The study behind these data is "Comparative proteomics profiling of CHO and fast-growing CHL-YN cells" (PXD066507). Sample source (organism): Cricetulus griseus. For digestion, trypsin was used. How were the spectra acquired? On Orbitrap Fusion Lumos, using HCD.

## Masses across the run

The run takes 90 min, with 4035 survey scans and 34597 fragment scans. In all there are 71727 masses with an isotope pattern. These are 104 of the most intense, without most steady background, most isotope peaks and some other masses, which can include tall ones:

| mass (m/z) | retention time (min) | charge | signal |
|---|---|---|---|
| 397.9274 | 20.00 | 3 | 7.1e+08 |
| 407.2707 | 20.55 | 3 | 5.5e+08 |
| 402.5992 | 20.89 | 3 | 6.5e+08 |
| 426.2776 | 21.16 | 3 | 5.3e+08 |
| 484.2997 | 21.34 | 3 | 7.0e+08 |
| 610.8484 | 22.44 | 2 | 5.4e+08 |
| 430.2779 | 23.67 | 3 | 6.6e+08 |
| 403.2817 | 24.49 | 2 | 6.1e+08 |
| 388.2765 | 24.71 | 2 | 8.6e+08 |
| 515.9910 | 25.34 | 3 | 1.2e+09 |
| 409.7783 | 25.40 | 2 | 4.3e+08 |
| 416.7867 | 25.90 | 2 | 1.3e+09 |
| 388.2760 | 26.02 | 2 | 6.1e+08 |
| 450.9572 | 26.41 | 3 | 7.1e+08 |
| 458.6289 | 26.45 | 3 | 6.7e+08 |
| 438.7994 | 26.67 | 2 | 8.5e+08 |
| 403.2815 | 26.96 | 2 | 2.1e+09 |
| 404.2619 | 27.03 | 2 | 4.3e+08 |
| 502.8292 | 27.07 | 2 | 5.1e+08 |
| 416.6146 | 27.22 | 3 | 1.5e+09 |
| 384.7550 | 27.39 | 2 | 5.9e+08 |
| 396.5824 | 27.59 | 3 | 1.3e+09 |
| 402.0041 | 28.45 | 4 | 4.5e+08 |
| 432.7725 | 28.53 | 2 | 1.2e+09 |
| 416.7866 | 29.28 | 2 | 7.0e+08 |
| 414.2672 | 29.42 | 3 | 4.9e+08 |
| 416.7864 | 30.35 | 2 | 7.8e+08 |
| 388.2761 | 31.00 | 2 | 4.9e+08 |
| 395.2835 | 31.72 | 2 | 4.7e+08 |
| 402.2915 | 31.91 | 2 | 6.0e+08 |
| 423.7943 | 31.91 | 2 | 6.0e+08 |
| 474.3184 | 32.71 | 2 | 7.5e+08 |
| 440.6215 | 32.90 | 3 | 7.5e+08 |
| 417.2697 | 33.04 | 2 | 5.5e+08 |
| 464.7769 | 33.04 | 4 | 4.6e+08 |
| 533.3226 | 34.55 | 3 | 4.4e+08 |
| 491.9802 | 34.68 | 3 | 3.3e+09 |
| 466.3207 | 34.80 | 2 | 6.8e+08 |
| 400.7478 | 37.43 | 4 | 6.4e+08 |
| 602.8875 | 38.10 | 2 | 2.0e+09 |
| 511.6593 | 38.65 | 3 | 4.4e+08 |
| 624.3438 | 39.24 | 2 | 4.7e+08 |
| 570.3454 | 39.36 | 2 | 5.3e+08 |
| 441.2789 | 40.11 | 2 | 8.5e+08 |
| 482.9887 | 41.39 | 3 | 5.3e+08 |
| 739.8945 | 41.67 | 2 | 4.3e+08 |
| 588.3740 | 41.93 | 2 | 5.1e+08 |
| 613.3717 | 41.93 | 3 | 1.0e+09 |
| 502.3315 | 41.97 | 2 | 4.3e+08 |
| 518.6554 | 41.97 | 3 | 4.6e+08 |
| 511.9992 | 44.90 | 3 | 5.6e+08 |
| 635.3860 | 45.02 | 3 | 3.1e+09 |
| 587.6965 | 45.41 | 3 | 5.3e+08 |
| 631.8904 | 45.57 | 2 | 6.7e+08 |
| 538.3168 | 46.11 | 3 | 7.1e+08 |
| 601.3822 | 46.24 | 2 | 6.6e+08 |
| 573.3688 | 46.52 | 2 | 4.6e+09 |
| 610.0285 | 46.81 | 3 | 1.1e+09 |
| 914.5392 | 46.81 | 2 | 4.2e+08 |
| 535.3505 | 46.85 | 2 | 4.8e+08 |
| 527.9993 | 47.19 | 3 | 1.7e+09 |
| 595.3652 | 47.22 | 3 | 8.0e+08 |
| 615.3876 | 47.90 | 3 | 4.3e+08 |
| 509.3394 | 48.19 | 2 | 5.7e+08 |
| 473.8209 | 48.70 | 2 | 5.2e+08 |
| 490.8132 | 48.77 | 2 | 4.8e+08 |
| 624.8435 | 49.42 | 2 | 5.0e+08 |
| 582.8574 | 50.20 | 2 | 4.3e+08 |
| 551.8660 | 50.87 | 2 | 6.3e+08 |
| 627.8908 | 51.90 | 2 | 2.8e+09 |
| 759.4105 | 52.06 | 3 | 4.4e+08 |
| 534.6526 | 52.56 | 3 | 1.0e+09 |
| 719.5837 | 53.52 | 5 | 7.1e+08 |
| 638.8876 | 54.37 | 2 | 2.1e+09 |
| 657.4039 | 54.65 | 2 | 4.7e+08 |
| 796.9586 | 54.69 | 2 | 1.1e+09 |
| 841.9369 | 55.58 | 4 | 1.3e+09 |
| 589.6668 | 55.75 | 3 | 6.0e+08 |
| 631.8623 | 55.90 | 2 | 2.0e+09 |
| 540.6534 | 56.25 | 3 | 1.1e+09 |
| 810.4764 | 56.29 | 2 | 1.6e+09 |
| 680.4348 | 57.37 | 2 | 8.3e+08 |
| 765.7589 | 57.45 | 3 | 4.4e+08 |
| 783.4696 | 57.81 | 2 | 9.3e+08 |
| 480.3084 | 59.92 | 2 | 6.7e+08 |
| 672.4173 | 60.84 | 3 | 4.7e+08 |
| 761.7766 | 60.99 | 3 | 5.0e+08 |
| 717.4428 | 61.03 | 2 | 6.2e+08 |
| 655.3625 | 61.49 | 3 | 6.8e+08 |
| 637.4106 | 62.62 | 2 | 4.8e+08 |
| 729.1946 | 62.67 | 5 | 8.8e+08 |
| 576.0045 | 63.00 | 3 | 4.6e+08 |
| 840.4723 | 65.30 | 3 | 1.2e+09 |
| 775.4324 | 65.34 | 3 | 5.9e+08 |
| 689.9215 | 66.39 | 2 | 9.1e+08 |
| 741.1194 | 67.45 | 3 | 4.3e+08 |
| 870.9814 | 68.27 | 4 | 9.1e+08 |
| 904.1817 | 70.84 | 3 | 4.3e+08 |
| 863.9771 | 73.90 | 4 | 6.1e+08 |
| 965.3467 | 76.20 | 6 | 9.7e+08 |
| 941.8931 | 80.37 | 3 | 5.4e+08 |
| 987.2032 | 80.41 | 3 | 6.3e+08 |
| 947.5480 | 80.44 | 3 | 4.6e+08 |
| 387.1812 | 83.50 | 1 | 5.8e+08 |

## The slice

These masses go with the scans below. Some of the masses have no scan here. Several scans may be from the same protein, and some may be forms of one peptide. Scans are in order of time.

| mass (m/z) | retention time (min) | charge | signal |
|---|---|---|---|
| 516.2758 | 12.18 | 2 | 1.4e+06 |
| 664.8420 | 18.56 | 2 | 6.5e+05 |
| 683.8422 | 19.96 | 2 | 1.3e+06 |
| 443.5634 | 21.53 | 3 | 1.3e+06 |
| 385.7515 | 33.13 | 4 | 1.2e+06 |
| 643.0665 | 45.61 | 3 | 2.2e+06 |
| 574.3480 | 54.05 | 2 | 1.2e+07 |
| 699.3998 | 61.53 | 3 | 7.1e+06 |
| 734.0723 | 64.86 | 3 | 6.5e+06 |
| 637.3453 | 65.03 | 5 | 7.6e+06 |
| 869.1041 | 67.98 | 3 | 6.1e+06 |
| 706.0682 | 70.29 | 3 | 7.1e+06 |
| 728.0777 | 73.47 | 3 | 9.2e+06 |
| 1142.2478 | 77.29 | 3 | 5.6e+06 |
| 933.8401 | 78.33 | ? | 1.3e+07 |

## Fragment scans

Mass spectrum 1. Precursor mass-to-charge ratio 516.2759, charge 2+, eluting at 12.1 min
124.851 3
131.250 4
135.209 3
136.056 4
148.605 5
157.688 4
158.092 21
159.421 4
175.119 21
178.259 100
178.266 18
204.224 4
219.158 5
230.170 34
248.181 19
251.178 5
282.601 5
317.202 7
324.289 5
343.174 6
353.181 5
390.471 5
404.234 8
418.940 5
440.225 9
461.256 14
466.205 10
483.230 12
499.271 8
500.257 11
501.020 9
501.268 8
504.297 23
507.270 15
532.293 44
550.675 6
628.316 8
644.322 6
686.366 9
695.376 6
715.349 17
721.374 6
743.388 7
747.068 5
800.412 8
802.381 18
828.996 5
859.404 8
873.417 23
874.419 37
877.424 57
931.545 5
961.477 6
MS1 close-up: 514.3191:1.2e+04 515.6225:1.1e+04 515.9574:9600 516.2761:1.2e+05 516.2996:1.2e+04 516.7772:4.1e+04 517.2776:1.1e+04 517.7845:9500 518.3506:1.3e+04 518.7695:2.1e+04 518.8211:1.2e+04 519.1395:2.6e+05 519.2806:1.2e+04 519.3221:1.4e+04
Peak assignments: 175.12 y(1)+ +R; 500.26 y(6)+; 628.32 y(8)+ +GA; 715.35 y(9)+ +S; 317.20 b(1)+ +(+229.16)-S; 404.23 b(2)+ +S; 461.26 b(3)+ +G; 532.29 b(4)+ +A; 686.37 b(6)+ +PG; 743.39 b(7)+ +G; 800.41 b(8)+ +G; 158.09 y(1)-NH3+; 483.23 y(6)-NH3+; 504.30 a(4)+; 507.27 precursor-H2O++; 230.17 intact tag
Possible identities:
1) (+229.16)-SSGAPGGGGR [99%]

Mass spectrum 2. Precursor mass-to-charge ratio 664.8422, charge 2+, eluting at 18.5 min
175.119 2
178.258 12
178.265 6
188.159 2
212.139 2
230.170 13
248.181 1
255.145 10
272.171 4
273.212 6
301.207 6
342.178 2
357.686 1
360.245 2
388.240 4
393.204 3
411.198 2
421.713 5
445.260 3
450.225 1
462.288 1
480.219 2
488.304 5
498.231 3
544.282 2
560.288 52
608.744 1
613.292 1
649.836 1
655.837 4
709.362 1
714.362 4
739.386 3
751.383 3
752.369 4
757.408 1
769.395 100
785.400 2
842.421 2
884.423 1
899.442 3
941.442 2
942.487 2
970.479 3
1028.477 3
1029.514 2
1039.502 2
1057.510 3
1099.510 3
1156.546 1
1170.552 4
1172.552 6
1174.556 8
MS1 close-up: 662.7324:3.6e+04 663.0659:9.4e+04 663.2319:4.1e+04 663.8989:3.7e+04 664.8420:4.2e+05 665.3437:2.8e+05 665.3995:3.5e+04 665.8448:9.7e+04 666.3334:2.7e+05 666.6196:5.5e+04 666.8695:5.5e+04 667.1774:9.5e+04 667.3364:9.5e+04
Peak assignments: 175.12 y(1)+ +R; 272.17 y(2)+ +P; 544.28 y(6)+; 769.40 y(9)+ +PGA; 884.42 y(10)+ +D; 941.44 y(11)+ +G; 1028.48 y(12)+ +S; 301.21 b(1)+ +(+229.16)-A; 388.24 b(2)+ +S; 445.26 b(3)+ +G; 560.29 b(4)+ +D; 714.36 b(6)+ +PG; 785.40 b(7)+ +A; 842.42 b(8)+ +G; 899.44 b(9)+ +G; 970.48 b(10)+ +A; 1057.51 b(11)+ +S; 255.15 y(2)-NH3+; 342.18 y(3)-NH3+; 751.38 y(9)-H2O+; 752.37 y(9)-NH3+; 1039.50 b(11)-H2O+; 273.21 a(1)+; 360.25 a(2)+; 757.41 a(7)+; 942.49 a(10)+; 1029.51 a(11)+; 655.84 precursor-H2O++; 411.20 int PGAGGA; 230.17 intact tag
Possible identities:
1) (+229.16)-ASGDPGAGGASPR [99%]

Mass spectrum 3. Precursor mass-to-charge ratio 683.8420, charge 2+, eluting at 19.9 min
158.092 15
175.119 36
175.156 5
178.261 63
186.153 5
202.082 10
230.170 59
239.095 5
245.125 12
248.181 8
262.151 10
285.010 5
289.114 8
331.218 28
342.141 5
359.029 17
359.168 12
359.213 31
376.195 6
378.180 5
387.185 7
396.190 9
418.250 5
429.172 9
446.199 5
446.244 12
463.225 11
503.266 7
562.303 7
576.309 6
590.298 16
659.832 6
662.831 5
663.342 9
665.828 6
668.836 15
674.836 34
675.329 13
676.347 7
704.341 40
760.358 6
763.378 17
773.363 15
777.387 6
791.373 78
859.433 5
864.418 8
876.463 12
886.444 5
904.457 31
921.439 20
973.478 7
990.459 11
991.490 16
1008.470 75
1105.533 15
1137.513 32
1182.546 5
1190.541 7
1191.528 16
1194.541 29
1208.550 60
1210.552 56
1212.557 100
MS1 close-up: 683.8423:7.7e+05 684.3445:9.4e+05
Peak assignments: 175.12 y(1)+ +R; 262.15 y(2)+ +S; 376.20 y(3)+ +N; 463.23 y(4)+ +S; 576.31 y(5)+ +L; 663.34 y(6)+ +S; 777.39 y(7)+ +N; 864.42 y(8)+ +S; 921.44 y(9)+ +G; 1008.47 y(10)+ +S; 359.21 b(1)+ +(+229.16)-E; 446.24 b(2)+ +S; 503.27 b(3)+ +G; 590.30 b(4)+ +S; 704.34 b(5)+ +N; 791.37 b(6)+ +S; 904.46 b(7)+ +L; 991.49 b(8)+ +S; 1105.53 b(9)+ +N; 158.09 y(1)-NH3+; 245.13 y(2)-NH3+; 359.17 y(3)-NH3+; 446.20 y(4)-NH3+; 760.36 y(7)-NH3+; 990.46 y(10)-H2O+; 773.36 b(6)-H2O+; 886.44 b(7)-H2O+; 973.48 b(8)-H2O+; 331.22 a(1)+; 418.25 a(2)+; 562.30 a(4)+; 676.35 a(5)+; 763.38 a(6)+; 876.46 a(7)+; 674.84 precursor-H2O++; 675.33 precursor-NH3++; 202.08 int SN; 289.11 int SNS; 230.17 intact tag
Possible identities:
1) (+229.16)-ESGSNSLSNSR [99%]

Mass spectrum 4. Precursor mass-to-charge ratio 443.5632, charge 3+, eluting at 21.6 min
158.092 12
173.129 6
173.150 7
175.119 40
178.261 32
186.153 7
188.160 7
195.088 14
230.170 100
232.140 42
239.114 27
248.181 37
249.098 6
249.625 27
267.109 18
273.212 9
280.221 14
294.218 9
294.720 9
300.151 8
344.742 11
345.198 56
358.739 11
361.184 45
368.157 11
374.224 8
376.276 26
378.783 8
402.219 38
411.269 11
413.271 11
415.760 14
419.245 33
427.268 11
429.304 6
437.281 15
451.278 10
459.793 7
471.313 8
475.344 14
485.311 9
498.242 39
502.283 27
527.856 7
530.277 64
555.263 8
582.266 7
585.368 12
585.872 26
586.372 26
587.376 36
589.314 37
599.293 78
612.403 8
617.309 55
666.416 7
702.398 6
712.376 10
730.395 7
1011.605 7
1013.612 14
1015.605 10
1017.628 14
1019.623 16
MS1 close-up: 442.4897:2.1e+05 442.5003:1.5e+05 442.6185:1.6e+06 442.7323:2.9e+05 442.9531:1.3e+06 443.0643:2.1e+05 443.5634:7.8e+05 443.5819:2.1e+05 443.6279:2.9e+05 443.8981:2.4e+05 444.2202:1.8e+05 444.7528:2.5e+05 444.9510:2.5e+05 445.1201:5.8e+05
Peak assignments: 175.12 y(1)+ +R; 232.14 y(2)+ +G; 361.18 y(3)+ +E; 498.24 y(4)+ +H; 249.63 y(4)++; 599.29 y(5)+ +T; 300.15 y(5)++; 712.38 y(6)+ +I; 345.20 b(1)+ +(+229.16)-N(+0.98); 402.22 b(2)+ +G; 530.28 b(3)+ +Q; 617.31 b(4)+ +S; 730.40 b(5)+ +I; 158.09 y(1)-NH3+; 582.27 y(5)-NH3+; 374.22 a(2)+; 502.28 a(3)+; 589.31 a(4)+; 702.40 a(5)+; 239.11 int TH; 249.10 int HE-H2O; 267.11 int HE; 368.16 int THE; 230.17 intact tag
Possible identities:
1) (+229.16)-N(+0.98)GQSITHEGR [99%]

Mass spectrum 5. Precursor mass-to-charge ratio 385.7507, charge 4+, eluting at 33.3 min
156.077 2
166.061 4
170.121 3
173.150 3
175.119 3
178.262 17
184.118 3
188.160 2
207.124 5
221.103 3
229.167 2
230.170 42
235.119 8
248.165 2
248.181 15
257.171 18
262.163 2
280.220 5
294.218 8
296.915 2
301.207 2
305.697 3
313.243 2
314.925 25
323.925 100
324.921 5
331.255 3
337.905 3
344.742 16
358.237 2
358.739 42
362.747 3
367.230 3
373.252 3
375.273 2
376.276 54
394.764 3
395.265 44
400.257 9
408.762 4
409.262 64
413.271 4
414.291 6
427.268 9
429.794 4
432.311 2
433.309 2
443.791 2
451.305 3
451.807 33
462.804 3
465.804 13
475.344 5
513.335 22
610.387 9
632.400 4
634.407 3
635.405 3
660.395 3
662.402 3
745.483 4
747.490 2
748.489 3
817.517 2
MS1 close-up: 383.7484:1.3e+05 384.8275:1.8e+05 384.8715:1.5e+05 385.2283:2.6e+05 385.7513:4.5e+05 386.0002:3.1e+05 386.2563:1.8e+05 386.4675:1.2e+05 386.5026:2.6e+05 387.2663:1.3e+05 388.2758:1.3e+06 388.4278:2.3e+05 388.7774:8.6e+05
Peak assignments: 376.28 y(1)+ +K(+229.16); 513.34 y(2)+ +H; 257.17 y(2)++; 610.39 y(3)+ +P; 305.70 y(3)++; 294.22 b(1)++ +(+229.16)-K(+229.16); 358.74 b(2)++ +E; 817.52 b(3)+ +T; 409.26 b(3)++; 465.80 b(4)++ +I; 400.26 b(3)-H2O++; 230.17 intact tag
Possible identities:
1) (+229.16)-K(+229.16)ETIPHK(+229.16) [99%]

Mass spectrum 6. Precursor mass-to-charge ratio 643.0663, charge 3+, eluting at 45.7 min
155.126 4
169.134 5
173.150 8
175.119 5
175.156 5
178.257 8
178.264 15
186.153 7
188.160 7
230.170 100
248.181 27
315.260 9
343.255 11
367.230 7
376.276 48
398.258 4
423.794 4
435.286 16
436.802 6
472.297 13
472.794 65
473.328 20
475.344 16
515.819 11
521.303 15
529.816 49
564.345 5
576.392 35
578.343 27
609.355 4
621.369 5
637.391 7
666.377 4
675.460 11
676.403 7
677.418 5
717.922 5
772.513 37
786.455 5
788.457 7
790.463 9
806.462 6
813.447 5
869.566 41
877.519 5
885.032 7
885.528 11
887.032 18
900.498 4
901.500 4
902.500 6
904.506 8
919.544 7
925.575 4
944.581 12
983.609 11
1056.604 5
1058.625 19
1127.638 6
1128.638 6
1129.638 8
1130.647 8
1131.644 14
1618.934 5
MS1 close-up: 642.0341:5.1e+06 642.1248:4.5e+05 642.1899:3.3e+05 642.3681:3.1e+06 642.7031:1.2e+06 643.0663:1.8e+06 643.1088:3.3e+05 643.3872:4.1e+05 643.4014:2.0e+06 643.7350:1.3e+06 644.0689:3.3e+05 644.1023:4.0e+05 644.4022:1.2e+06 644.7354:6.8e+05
Peak assignments: 376.28 y(1)+ +K(+229.16); 475.34 y(2)+ +V; 576.39 y(3)+ +T; 675.46 y(4)+ +V; 772.51 y(5)+ +P; 869.57 y(6)+ +P; 435.29 y(6)++; 983.61 y(7)+ +N; 343.26 b(1)+ +(+229.16)-L; 472.30 b(2)+ +E; 944.58 b(4)+ +K(+229.16)D; 472.79 b(4)++; 1058.63 b(5)+ +N; 529.82 b(5)++; 578.34 b(6)++ +P; 676.40 b(8)++ +PV; 521.30 b(5)-NH3++; 717.92 b(9)-H2O++; 315.26 a(1)+; 637.39 precursor-NH3+++; 230.17 intact tag
Possible identities:
1) (+229.16)-LEK(+229.16)DNPPVTVK(+229.16) [99%]

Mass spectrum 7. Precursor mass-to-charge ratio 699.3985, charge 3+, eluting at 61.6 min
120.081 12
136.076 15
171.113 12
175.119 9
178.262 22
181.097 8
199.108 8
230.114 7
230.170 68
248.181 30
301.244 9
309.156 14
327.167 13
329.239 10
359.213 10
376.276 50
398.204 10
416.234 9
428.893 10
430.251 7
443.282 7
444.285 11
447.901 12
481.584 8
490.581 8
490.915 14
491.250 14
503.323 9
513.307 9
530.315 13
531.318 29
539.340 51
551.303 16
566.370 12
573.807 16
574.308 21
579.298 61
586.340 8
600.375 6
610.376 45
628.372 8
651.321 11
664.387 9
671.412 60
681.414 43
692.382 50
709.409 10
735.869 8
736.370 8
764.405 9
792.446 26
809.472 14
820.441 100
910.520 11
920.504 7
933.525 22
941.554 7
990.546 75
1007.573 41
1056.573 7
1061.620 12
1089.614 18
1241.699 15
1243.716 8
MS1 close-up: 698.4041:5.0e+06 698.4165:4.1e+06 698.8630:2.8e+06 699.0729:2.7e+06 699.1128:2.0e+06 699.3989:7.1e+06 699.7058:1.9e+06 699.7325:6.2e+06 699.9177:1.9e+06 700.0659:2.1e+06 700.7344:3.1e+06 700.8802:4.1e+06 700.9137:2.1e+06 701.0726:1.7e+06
Peak assignments: 376.28 y(1)+ +K(+229.16); 539.34 y(2)+ +Y; 610.38 y(3)+ +A; 681.41 y(4)+ +A; 809.47 y(5)+ +Q; 910.52 y(6)+ +T; 1007.57 y(7)+ +P; 359.21 b(1)+ +(+229.16)-E; 416.23 b(2)+ +G; 579.30 b(3)+ +Y; 692.38 b(4)+ +L; 820.44 b(5)+ +Q; 933.53 b(6)+ +I; 990.55 b(7)+ +G; 1089.61 b(8)+ +V; 664.39 y(4)-NH3+; 792.45 y(5)-NH3+; 551.30 a(3)+; 1061.62 a(8)+; 171.11 int IG; 181.10 int PT-H2O; 199.11 int PT; 230.11 int TQ; 309.16 int PTQ-H2O; 327.17 int PTQ; 398.20 int PTQA; 136.08 imm. Y; 230.17 intact tag
Possible identities:
1) (+229.16)-EGYLQIGVPTQAAYK(+229.16) [99%]

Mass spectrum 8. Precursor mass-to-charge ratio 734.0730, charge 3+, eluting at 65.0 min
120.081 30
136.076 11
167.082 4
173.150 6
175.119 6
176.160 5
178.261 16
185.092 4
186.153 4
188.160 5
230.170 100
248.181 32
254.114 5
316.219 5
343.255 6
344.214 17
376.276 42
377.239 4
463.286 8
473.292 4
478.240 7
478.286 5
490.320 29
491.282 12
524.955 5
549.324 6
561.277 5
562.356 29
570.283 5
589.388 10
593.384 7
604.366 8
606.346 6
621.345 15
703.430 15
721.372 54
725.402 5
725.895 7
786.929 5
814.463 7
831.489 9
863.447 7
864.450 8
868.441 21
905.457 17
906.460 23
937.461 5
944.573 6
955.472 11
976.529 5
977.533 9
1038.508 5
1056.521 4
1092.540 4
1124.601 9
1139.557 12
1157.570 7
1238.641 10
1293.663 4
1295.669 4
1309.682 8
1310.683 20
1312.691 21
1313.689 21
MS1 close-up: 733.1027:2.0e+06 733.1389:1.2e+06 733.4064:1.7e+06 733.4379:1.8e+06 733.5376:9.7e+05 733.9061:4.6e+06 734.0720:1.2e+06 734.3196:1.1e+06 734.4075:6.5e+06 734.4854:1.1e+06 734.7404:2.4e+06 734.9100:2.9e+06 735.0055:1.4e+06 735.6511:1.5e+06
Peak assignments: 376.28 y(1)+ +K(+229.16); 490.32 y(2)+ +N; 589.39 y(3)+ +V; 703.43 y(4)+ +N; 831.49 y(5)+ +Q; 944.57 y(6)+ +I; 377.24 b(1)+ +(+229.16)-F; 478.29 b(2)+ +T; 549.32 b(3)+ +A; 606.35 b(4)+ +G; 721.37 b(5)+ +D; 868.44 b(6)+ +F; 955.47 b(7)+ +S; 1056.52 b(8)+ +T; 1157.57 b(9)+ +T; 473.29 y(2)-NH3+; 814.46 y(5)-NH3+; 937.46 b(7)-H2O+; 1038.51 b(8)-H2O+; 1139.56 b(9)-H2O+; 120.08 imm. F; 230.17 intact tag
Possible identities:
1) (+229.16)-FTAGDFSTTVIQNVNK(+229.16) [99%]
Probable co-eluting peptide: (+229.16)-NFLEGDWK(+229.16), 2+, precursor 733.91. Ions: 491.28 b(2)+; 562.36 y(2)+; 604.37 b(3)+; 863.45 y(5)+; 905.46 b(6)+; 976.53 y(6)+

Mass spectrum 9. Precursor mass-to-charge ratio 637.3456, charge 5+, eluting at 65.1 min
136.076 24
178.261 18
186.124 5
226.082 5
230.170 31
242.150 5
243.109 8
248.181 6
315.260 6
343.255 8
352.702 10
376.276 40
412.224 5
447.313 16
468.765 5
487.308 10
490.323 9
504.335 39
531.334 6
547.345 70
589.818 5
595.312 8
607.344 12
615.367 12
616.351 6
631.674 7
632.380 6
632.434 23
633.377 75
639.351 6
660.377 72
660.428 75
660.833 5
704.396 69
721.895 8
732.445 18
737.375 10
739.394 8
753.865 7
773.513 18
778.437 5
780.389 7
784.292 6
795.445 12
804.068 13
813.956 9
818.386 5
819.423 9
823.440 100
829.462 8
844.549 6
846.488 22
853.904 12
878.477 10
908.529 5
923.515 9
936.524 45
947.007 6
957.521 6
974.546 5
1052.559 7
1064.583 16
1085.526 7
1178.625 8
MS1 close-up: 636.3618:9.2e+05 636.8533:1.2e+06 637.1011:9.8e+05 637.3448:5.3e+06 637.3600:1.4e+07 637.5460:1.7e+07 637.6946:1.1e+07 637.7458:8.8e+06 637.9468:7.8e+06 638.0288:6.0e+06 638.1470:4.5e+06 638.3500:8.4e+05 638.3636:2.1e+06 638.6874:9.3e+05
Peak assignments: 376.28 y(1)+ +K(+229.16); 447.31 y(2)+ +A; 607.34 y(3)+ +C(+57.02); 704.40 y(4)+ +P; 352.70 y(4)++; 819.42 y(5)+ +D; 1085.53 y(7)+ +HE; 721.90 y(8)++ +K(+229.16); 778.44 y(9)++ +I; 813.96 y(10)++ +A; 878.48 y(11)++ +E; 947.01 y(12)++ +H; 631.67 y(12)+++; 737.38 y(15)+++ +GEM; 780.39 y(16)+++ +E; 804.07 y(17)+++ +A; 343.26 b(1)+ +(+229.16)-I; 490.32 b(2)+ +F; 547.35 b(3)+ +G; 660.43 b(4)+ +I; 773.51 b(5)+ +I; 844.55 b(6)+ +A; 315.26 a(1)+; 632.43 a(4)+; 739.39 int K(+229.16)HED; 230.17 intact tag
Possible identities:
1) (+229.16)-IFGIIAEGEMHEAIK(+229.16)HEDPC(+57.02)AK(+229.16) [99%]

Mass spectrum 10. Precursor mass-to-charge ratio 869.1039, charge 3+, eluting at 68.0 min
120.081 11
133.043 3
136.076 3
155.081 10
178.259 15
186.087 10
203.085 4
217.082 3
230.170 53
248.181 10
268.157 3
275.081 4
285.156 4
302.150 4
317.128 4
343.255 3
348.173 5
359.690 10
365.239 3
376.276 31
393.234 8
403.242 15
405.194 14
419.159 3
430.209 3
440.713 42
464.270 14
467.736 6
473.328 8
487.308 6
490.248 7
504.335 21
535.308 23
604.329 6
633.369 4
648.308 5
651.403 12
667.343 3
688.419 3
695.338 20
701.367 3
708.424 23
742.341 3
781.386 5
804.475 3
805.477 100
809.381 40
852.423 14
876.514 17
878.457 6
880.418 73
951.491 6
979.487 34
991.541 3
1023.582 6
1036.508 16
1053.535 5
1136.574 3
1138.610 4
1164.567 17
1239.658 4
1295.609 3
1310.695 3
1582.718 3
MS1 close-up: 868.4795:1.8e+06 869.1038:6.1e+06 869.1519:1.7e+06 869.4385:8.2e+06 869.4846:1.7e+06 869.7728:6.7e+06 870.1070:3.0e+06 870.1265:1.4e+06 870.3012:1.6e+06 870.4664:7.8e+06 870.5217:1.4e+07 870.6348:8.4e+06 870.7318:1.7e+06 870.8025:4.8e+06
Peak assignments: 376.28 y(1)+ +K(+229.16); 504.34 y(2)+ +Q; 651.40 y(3)+ +F; 708.42 y(4)+ +G; 805.48 y(5)+ +P; 403.24 y(5)++; 876.51 y(6)+ +A; 1023.58 y(7)+ +F; 1138.61 y(8)+ +D; 1239.66 y(9)+ +T; 1310.70 y(10)+ +A; 393.23 b(1)+ +(+229.16)-Y; 464.27 b(2)+ +A; 535.31 b(3)+ +A; 695.34 b(4)+ +C(+57.02); 809.38 b(5)+ +N; 880.42 b(6)+ +A; 979.49 b(7)+ +V; 1036.51 b(8)+ +G; 1164.57 b(9)+ +Q; 1295.61 b(10)+ +M; 1582.72 b(13)+ +ATD; 487.31 y(2)-NH3+; 365.24 a(1)+; 667.34 a(4)+; 781.39 a(5)+; 852.42 a(6)+; 951.49 a(7)+; 1136.57 a(9)+; 155.08 int PG; 186.09 int NA; 203.09 int MA; 217.08 int TD; 275.08 int C(+57.02)N; 285.16 int NAV; 302.15 int PGF; 317.13 int GQM; 419.16 int MATD; 430.21 int PGFQ; 120.08 imm. F; 133.04 imm. C(cam); 136.08 imm. Y; 230.17 intact tag
Possible identities:
1) (+229.16)-YAAC(+57.02)NAVGQMATDFAPGFQK(+229.16) [99%]

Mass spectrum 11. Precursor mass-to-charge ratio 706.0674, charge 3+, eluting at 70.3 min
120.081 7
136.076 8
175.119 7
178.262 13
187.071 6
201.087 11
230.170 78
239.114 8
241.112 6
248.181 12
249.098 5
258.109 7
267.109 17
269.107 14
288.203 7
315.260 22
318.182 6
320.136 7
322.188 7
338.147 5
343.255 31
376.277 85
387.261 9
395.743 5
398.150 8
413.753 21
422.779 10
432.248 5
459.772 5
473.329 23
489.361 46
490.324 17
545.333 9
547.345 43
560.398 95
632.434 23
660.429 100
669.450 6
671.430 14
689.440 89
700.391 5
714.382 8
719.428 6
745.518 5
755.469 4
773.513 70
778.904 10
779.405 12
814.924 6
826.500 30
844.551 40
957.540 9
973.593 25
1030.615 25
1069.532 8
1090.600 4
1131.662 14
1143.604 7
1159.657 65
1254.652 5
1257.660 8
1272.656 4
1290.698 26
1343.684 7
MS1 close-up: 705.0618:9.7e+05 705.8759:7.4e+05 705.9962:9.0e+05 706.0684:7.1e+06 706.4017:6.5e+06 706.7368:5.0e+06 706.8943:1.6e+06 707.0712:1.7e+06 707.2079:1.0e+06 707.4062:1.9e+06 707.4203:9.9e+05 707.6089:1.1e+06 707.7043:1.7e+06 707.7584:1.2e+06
Relative to scan 9, the neutral mass is about 1066.51 Da lighter. Recurring here: that scan's b(1)+, b(2)+, b(3)+, b(4)+, b(5)+, b(6)+ and y(1)+. Shifted by that mass, divided by the ion's charge: scan 9's y(12)++ to 413.75 (y(5)++ here).
Peak assignments: 376.28 y(1)+ +K(+229.16); 489.36 y(2)+ +I; 560.40 y(3)+ +A; 689.44 y(4)+ +E; 826.50 y(5)+ +H; 413.75 y(5)++; 957.54 y(6)+ +M; 1143.60 y(8)+ +GE; 1272.66 y(9)+ +E; 1343.68 y(10)+ +A; 343.26 b(1)+ +(+229.16)-I; 490.32 b(2)+ +F; 547.35 b(3)+ +G; 660.43 b(4)+ +I; 773.51 b(5)+ +I; 844.55 b(6)+ +A; 973.59 b(7)+ +E; 1030.62 b(8)+ +G; 1159.66 b(9)+ +E; 1290.70 b(10)+ +M; 714.38 b(11)++ +H; 778.90 b(12)++ +E; 671.43 y(4)-H2O+; 315.26 a(1)+; 632.43 a(4)+; 745.52 a(5)+; 1131.66 a(9)+; 700.39 precursor-NH3+++; 187.07 int EG; 201.09 int AE; 239.11 int HE-CO; 241.11 int MH-CO; 249.10 int HE-H2O; 258.11 int AEG; 267.11 int HE; 269.11 int MH; 318.18 int FGI; 320.14 int HEA-H2O; 338.15 int HEA; 398.15 int EMH; 120.08 imm. F; 230.17 intact tag; 779.41 b(12)++ 13C
Possible identities:
1) (+229.16)-IFGIIAEGEMHEAIK(+229.16) [99%]

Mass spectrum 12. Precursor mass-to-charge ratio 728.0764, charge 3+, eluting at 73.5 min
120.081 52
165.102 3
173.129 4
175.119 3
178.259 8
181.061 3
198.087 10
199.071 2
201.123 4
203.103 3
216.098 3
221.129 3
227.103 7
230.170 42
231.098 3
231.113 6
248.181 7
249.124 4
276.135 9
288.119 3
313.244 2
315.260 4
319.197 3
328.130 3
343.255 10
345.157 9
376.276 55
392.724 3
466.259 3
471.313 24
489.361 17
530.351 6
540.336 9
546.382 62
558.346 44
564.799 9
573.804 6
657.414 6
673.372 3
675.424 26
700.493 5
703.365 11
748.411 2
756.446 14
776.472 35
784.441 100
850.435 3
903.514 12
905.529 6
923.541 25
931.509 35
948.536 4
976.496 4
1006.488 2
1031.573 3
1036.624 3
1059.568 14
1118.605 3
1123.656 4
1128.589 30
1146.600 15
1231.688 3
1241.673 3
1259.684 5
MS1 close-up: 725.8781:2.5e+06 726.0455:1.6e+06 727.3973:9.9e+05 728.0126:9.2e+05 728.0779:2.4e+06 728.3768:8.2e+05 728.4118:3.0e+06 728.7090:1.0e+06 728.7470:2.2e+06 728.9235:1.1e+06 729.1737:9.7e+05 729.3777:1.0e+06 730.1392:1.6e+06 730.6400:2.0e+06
Peak assignments: 376.28 y(1)+ +K(+229.16); 489.36 y(2)+ +L; 546.38 y(3)+ +G; 675.42 y(4)+ +E; 776.47 y(5)+ +T; 923.54 y(6)+ +F; 1036.62 y(7)+ +L; 1123.66 y(8)+ +S; 343.26 b(1)+ +(+229.16)-L; 471.31 b(2)+ +Q; 558.35 b(3)+ +S; 784.44 b(5)+ +PE; 931.51 b(6)+ +F; 1059.57 b(7)+ +Q; 1146.60 b(8)+ +S; 1259.68 b(9)+ +L; 657.41 y(4)-H2O+; 905.53 y(6)-H2O+; 540.34 b(3)-H2O+; 1128.59 b(8)-H2O+; 1241.67 b(9)-H2O+; 315.26 a(1)+; 530.35 a(3)+; 756.45 a(5)+; 903.51 a(6)+; 1031.57 a(7)+; 1118.61 a(8)+; 1231.69 a(9)+; 173.13 int SL-CO; 198.09 int QS-H2O; 201.12 int SL; 203.10 int TE-CO; 216.10 int QS; 221.13 int FT-CO; 227.10 int PE; 231.10 int TE; 231.11 int FT-H2O; 249.12 int FT; 276.14 int FQ; 288.12 int TEG; 120.08 imm. F; 230.17 intact tag
Possible identities:
1) (+229.16)-LQSPEFQSLFTEGLK(+229.16) [99%]

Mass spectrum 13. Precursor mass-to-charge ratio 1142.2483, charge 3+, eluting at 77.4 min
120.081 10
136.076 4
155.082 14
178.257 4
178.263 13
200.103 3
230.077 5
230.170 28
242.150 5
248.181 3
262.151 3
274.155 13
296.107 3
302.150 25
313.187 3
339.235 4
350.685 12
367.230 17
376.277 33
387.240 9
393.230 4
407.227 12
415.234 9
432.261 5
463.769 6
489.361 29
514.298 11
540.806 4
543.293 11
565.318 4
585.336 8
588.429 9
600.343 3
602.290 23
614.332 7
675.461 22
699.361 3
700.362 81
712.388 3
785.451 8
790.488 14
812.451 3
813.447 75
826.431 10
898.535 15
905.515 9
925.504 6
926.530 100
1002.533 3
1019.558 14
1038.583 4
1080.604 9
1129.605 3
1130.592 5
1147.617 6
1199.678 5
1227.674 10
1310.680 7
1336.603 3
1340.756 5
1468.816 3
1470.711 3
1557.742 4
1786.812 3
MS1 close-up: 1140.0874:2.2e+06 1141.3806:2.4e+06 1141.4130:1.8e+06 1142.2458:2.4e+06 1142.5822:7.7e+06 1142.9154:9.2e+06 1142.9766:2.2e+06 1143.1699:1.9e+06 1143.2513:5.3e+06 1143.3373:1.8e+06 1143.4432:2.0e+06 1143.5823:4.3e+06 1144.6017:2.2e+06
Peak assignments: 376.28 y(1)+ +K(+229.16); 489.36 y(2)+ +L; 588.43 y(3)+ +V; 675.46 y(4)+ +S; 790.49 y(5)+ +D; 905.52 y(6)+ +D; 1019.56 y(7)+ +N; 1147.62 y(8)+ +Q; 1310.68 y(9)+ +Y; 1470.71 y(10)+ +C(+57.02); 1557.74 y(11)+ +S; 1786.81 y(13)+ +ND; 367.23 b(1)+ +(+229.16)-H; 514.30 b(2)+ +F; 585.34 b(3)+ +A; 700.36 b(4)+ +D; 350.69 b(4)++; 813.45 b(5)+ +L; 407.23 b(5)++; 926.53 b(6)+ +L; 463.77 b(6)++; 1080.60 b(8)+ +PG; 540.81 b(8)++; 1227.67 b(9)+ +F; 1340.76 b(10)+ +L; 1468.82 b(11)+ +Q; 1002.53 y(7)-NH3+; 1129.61 y(8)-H2O+; 1130.59 y(8)-NH3+; 339.24 a(1)+; 785.45 a(5)+; 898.54 a(6)+; 1199.68 a(9)+; 155.08 int PG; 200.10 int QA; 230.08 int ND; 242.15 int LQ; 302.15 int PGF; 313.19 int LQA; 415.23 int LPGF; 543.29 int PGFLQ; 614.33 int PGFLQA; 120.08 imm. F; 136.08 imm. Y; 230.17 intact tag
Possible identities:
1) (+229.16)-HFADLLPGFLQAVNDSC(+57.02)YQNDDSVLK(+229.16) [99%]

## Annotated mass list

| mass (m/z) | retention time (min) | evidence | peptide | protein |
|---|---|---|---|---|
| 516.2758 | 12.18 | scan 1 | (+229.16)-SSGAPGGGGR | Putative RNA-binding protein 15B (A0A8C2QJ04) |
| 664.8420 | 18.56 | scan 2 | (+229.16)-ASGDPGAGGASPR | Putative RNA-binding protein 15B (A0A8C2QJ04) |
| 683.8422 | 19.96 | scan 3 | (+229.16)-ESGSNSLSNSR | Putative RNA-binding protein 15B (A0A8C2QJ04) |
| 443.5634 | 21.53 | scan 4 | (+229.16)-N(+0.98)GQSITHEGR | Elac2 |
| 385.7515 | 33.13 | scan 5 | (+229.16)-K(+229.16)ETIPHK(+229.16) | Liver carboxylesterase 1-like protein (A0A061ID92) |
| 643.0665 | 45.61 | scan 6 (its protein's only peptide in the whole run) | (+229.16)-LEK(+229.16)DNPPVTVK(+229.16) | Espl1 (rests on one peptide) |
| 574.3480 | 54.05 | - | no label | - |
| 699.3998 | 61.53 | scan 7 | (+229.16)-EGYLQIGVPTQAAYK(+229.16) | Liver carboxylesterase 1-like protein (A0A061ID92) |
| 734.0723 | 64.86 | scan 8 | (+229.16)-FTAGDFSTTVIQNVNK(+229.16) | V-type proton ATPase subunit D (G3H1M5) |
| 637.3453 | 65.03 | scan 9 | (+229.16)-IFGIIAEGEMHEAIK(+229.16)HEDPC(+57.02)AK(+229.16) | Importin-5 (A0A8C2LJ38) |
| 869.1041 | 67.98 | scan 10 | (+229.16)-YAAC(+57.02)NAVGQMATDFAPGFQK(+229.16) | Importin-5 (A0A8C2LJ38) |
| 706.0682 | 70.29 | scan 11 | (+229.16)-IFGIIAEGEMHEAIK(+229.16) | Importin-5 (A0A8C2LJ38) |
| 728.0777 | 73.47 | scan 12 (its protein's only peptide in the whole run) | (+229.16)-LQSPEFQSLFTEGLK(+229.16) | Trnt1 (rests on one peptide) |
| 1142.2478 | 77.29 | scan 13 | (+229.16)-HFADLLPGFLQAVNDSC(+57.02)YQNDDSVLK(+229.16) | Importin-5 (A0A8C2LJ38) |
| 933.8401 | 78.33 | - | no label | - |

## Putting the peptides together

- Scans 1, 2 and 3: 3 peptides of Putative RNA-binding protein 15B (A0A8C2QJ04). These scans cover residues 85-94, 98-110 and 648-658 of its 891 residues.
- Scans 5 and 7: 2 peptides of Liver carboxylesterase 1-like protein (H671_3g9582, A0A061ID92). These scans cover residues 445-451 and 862-876 of its 905 residues.
- Scans 9, 10, 11 and 13: 4 peptides of Importin-5 (A0A8C2LJ38). These scans cover residues 213-238, 417-436 and 978-999 of its 1037 residues.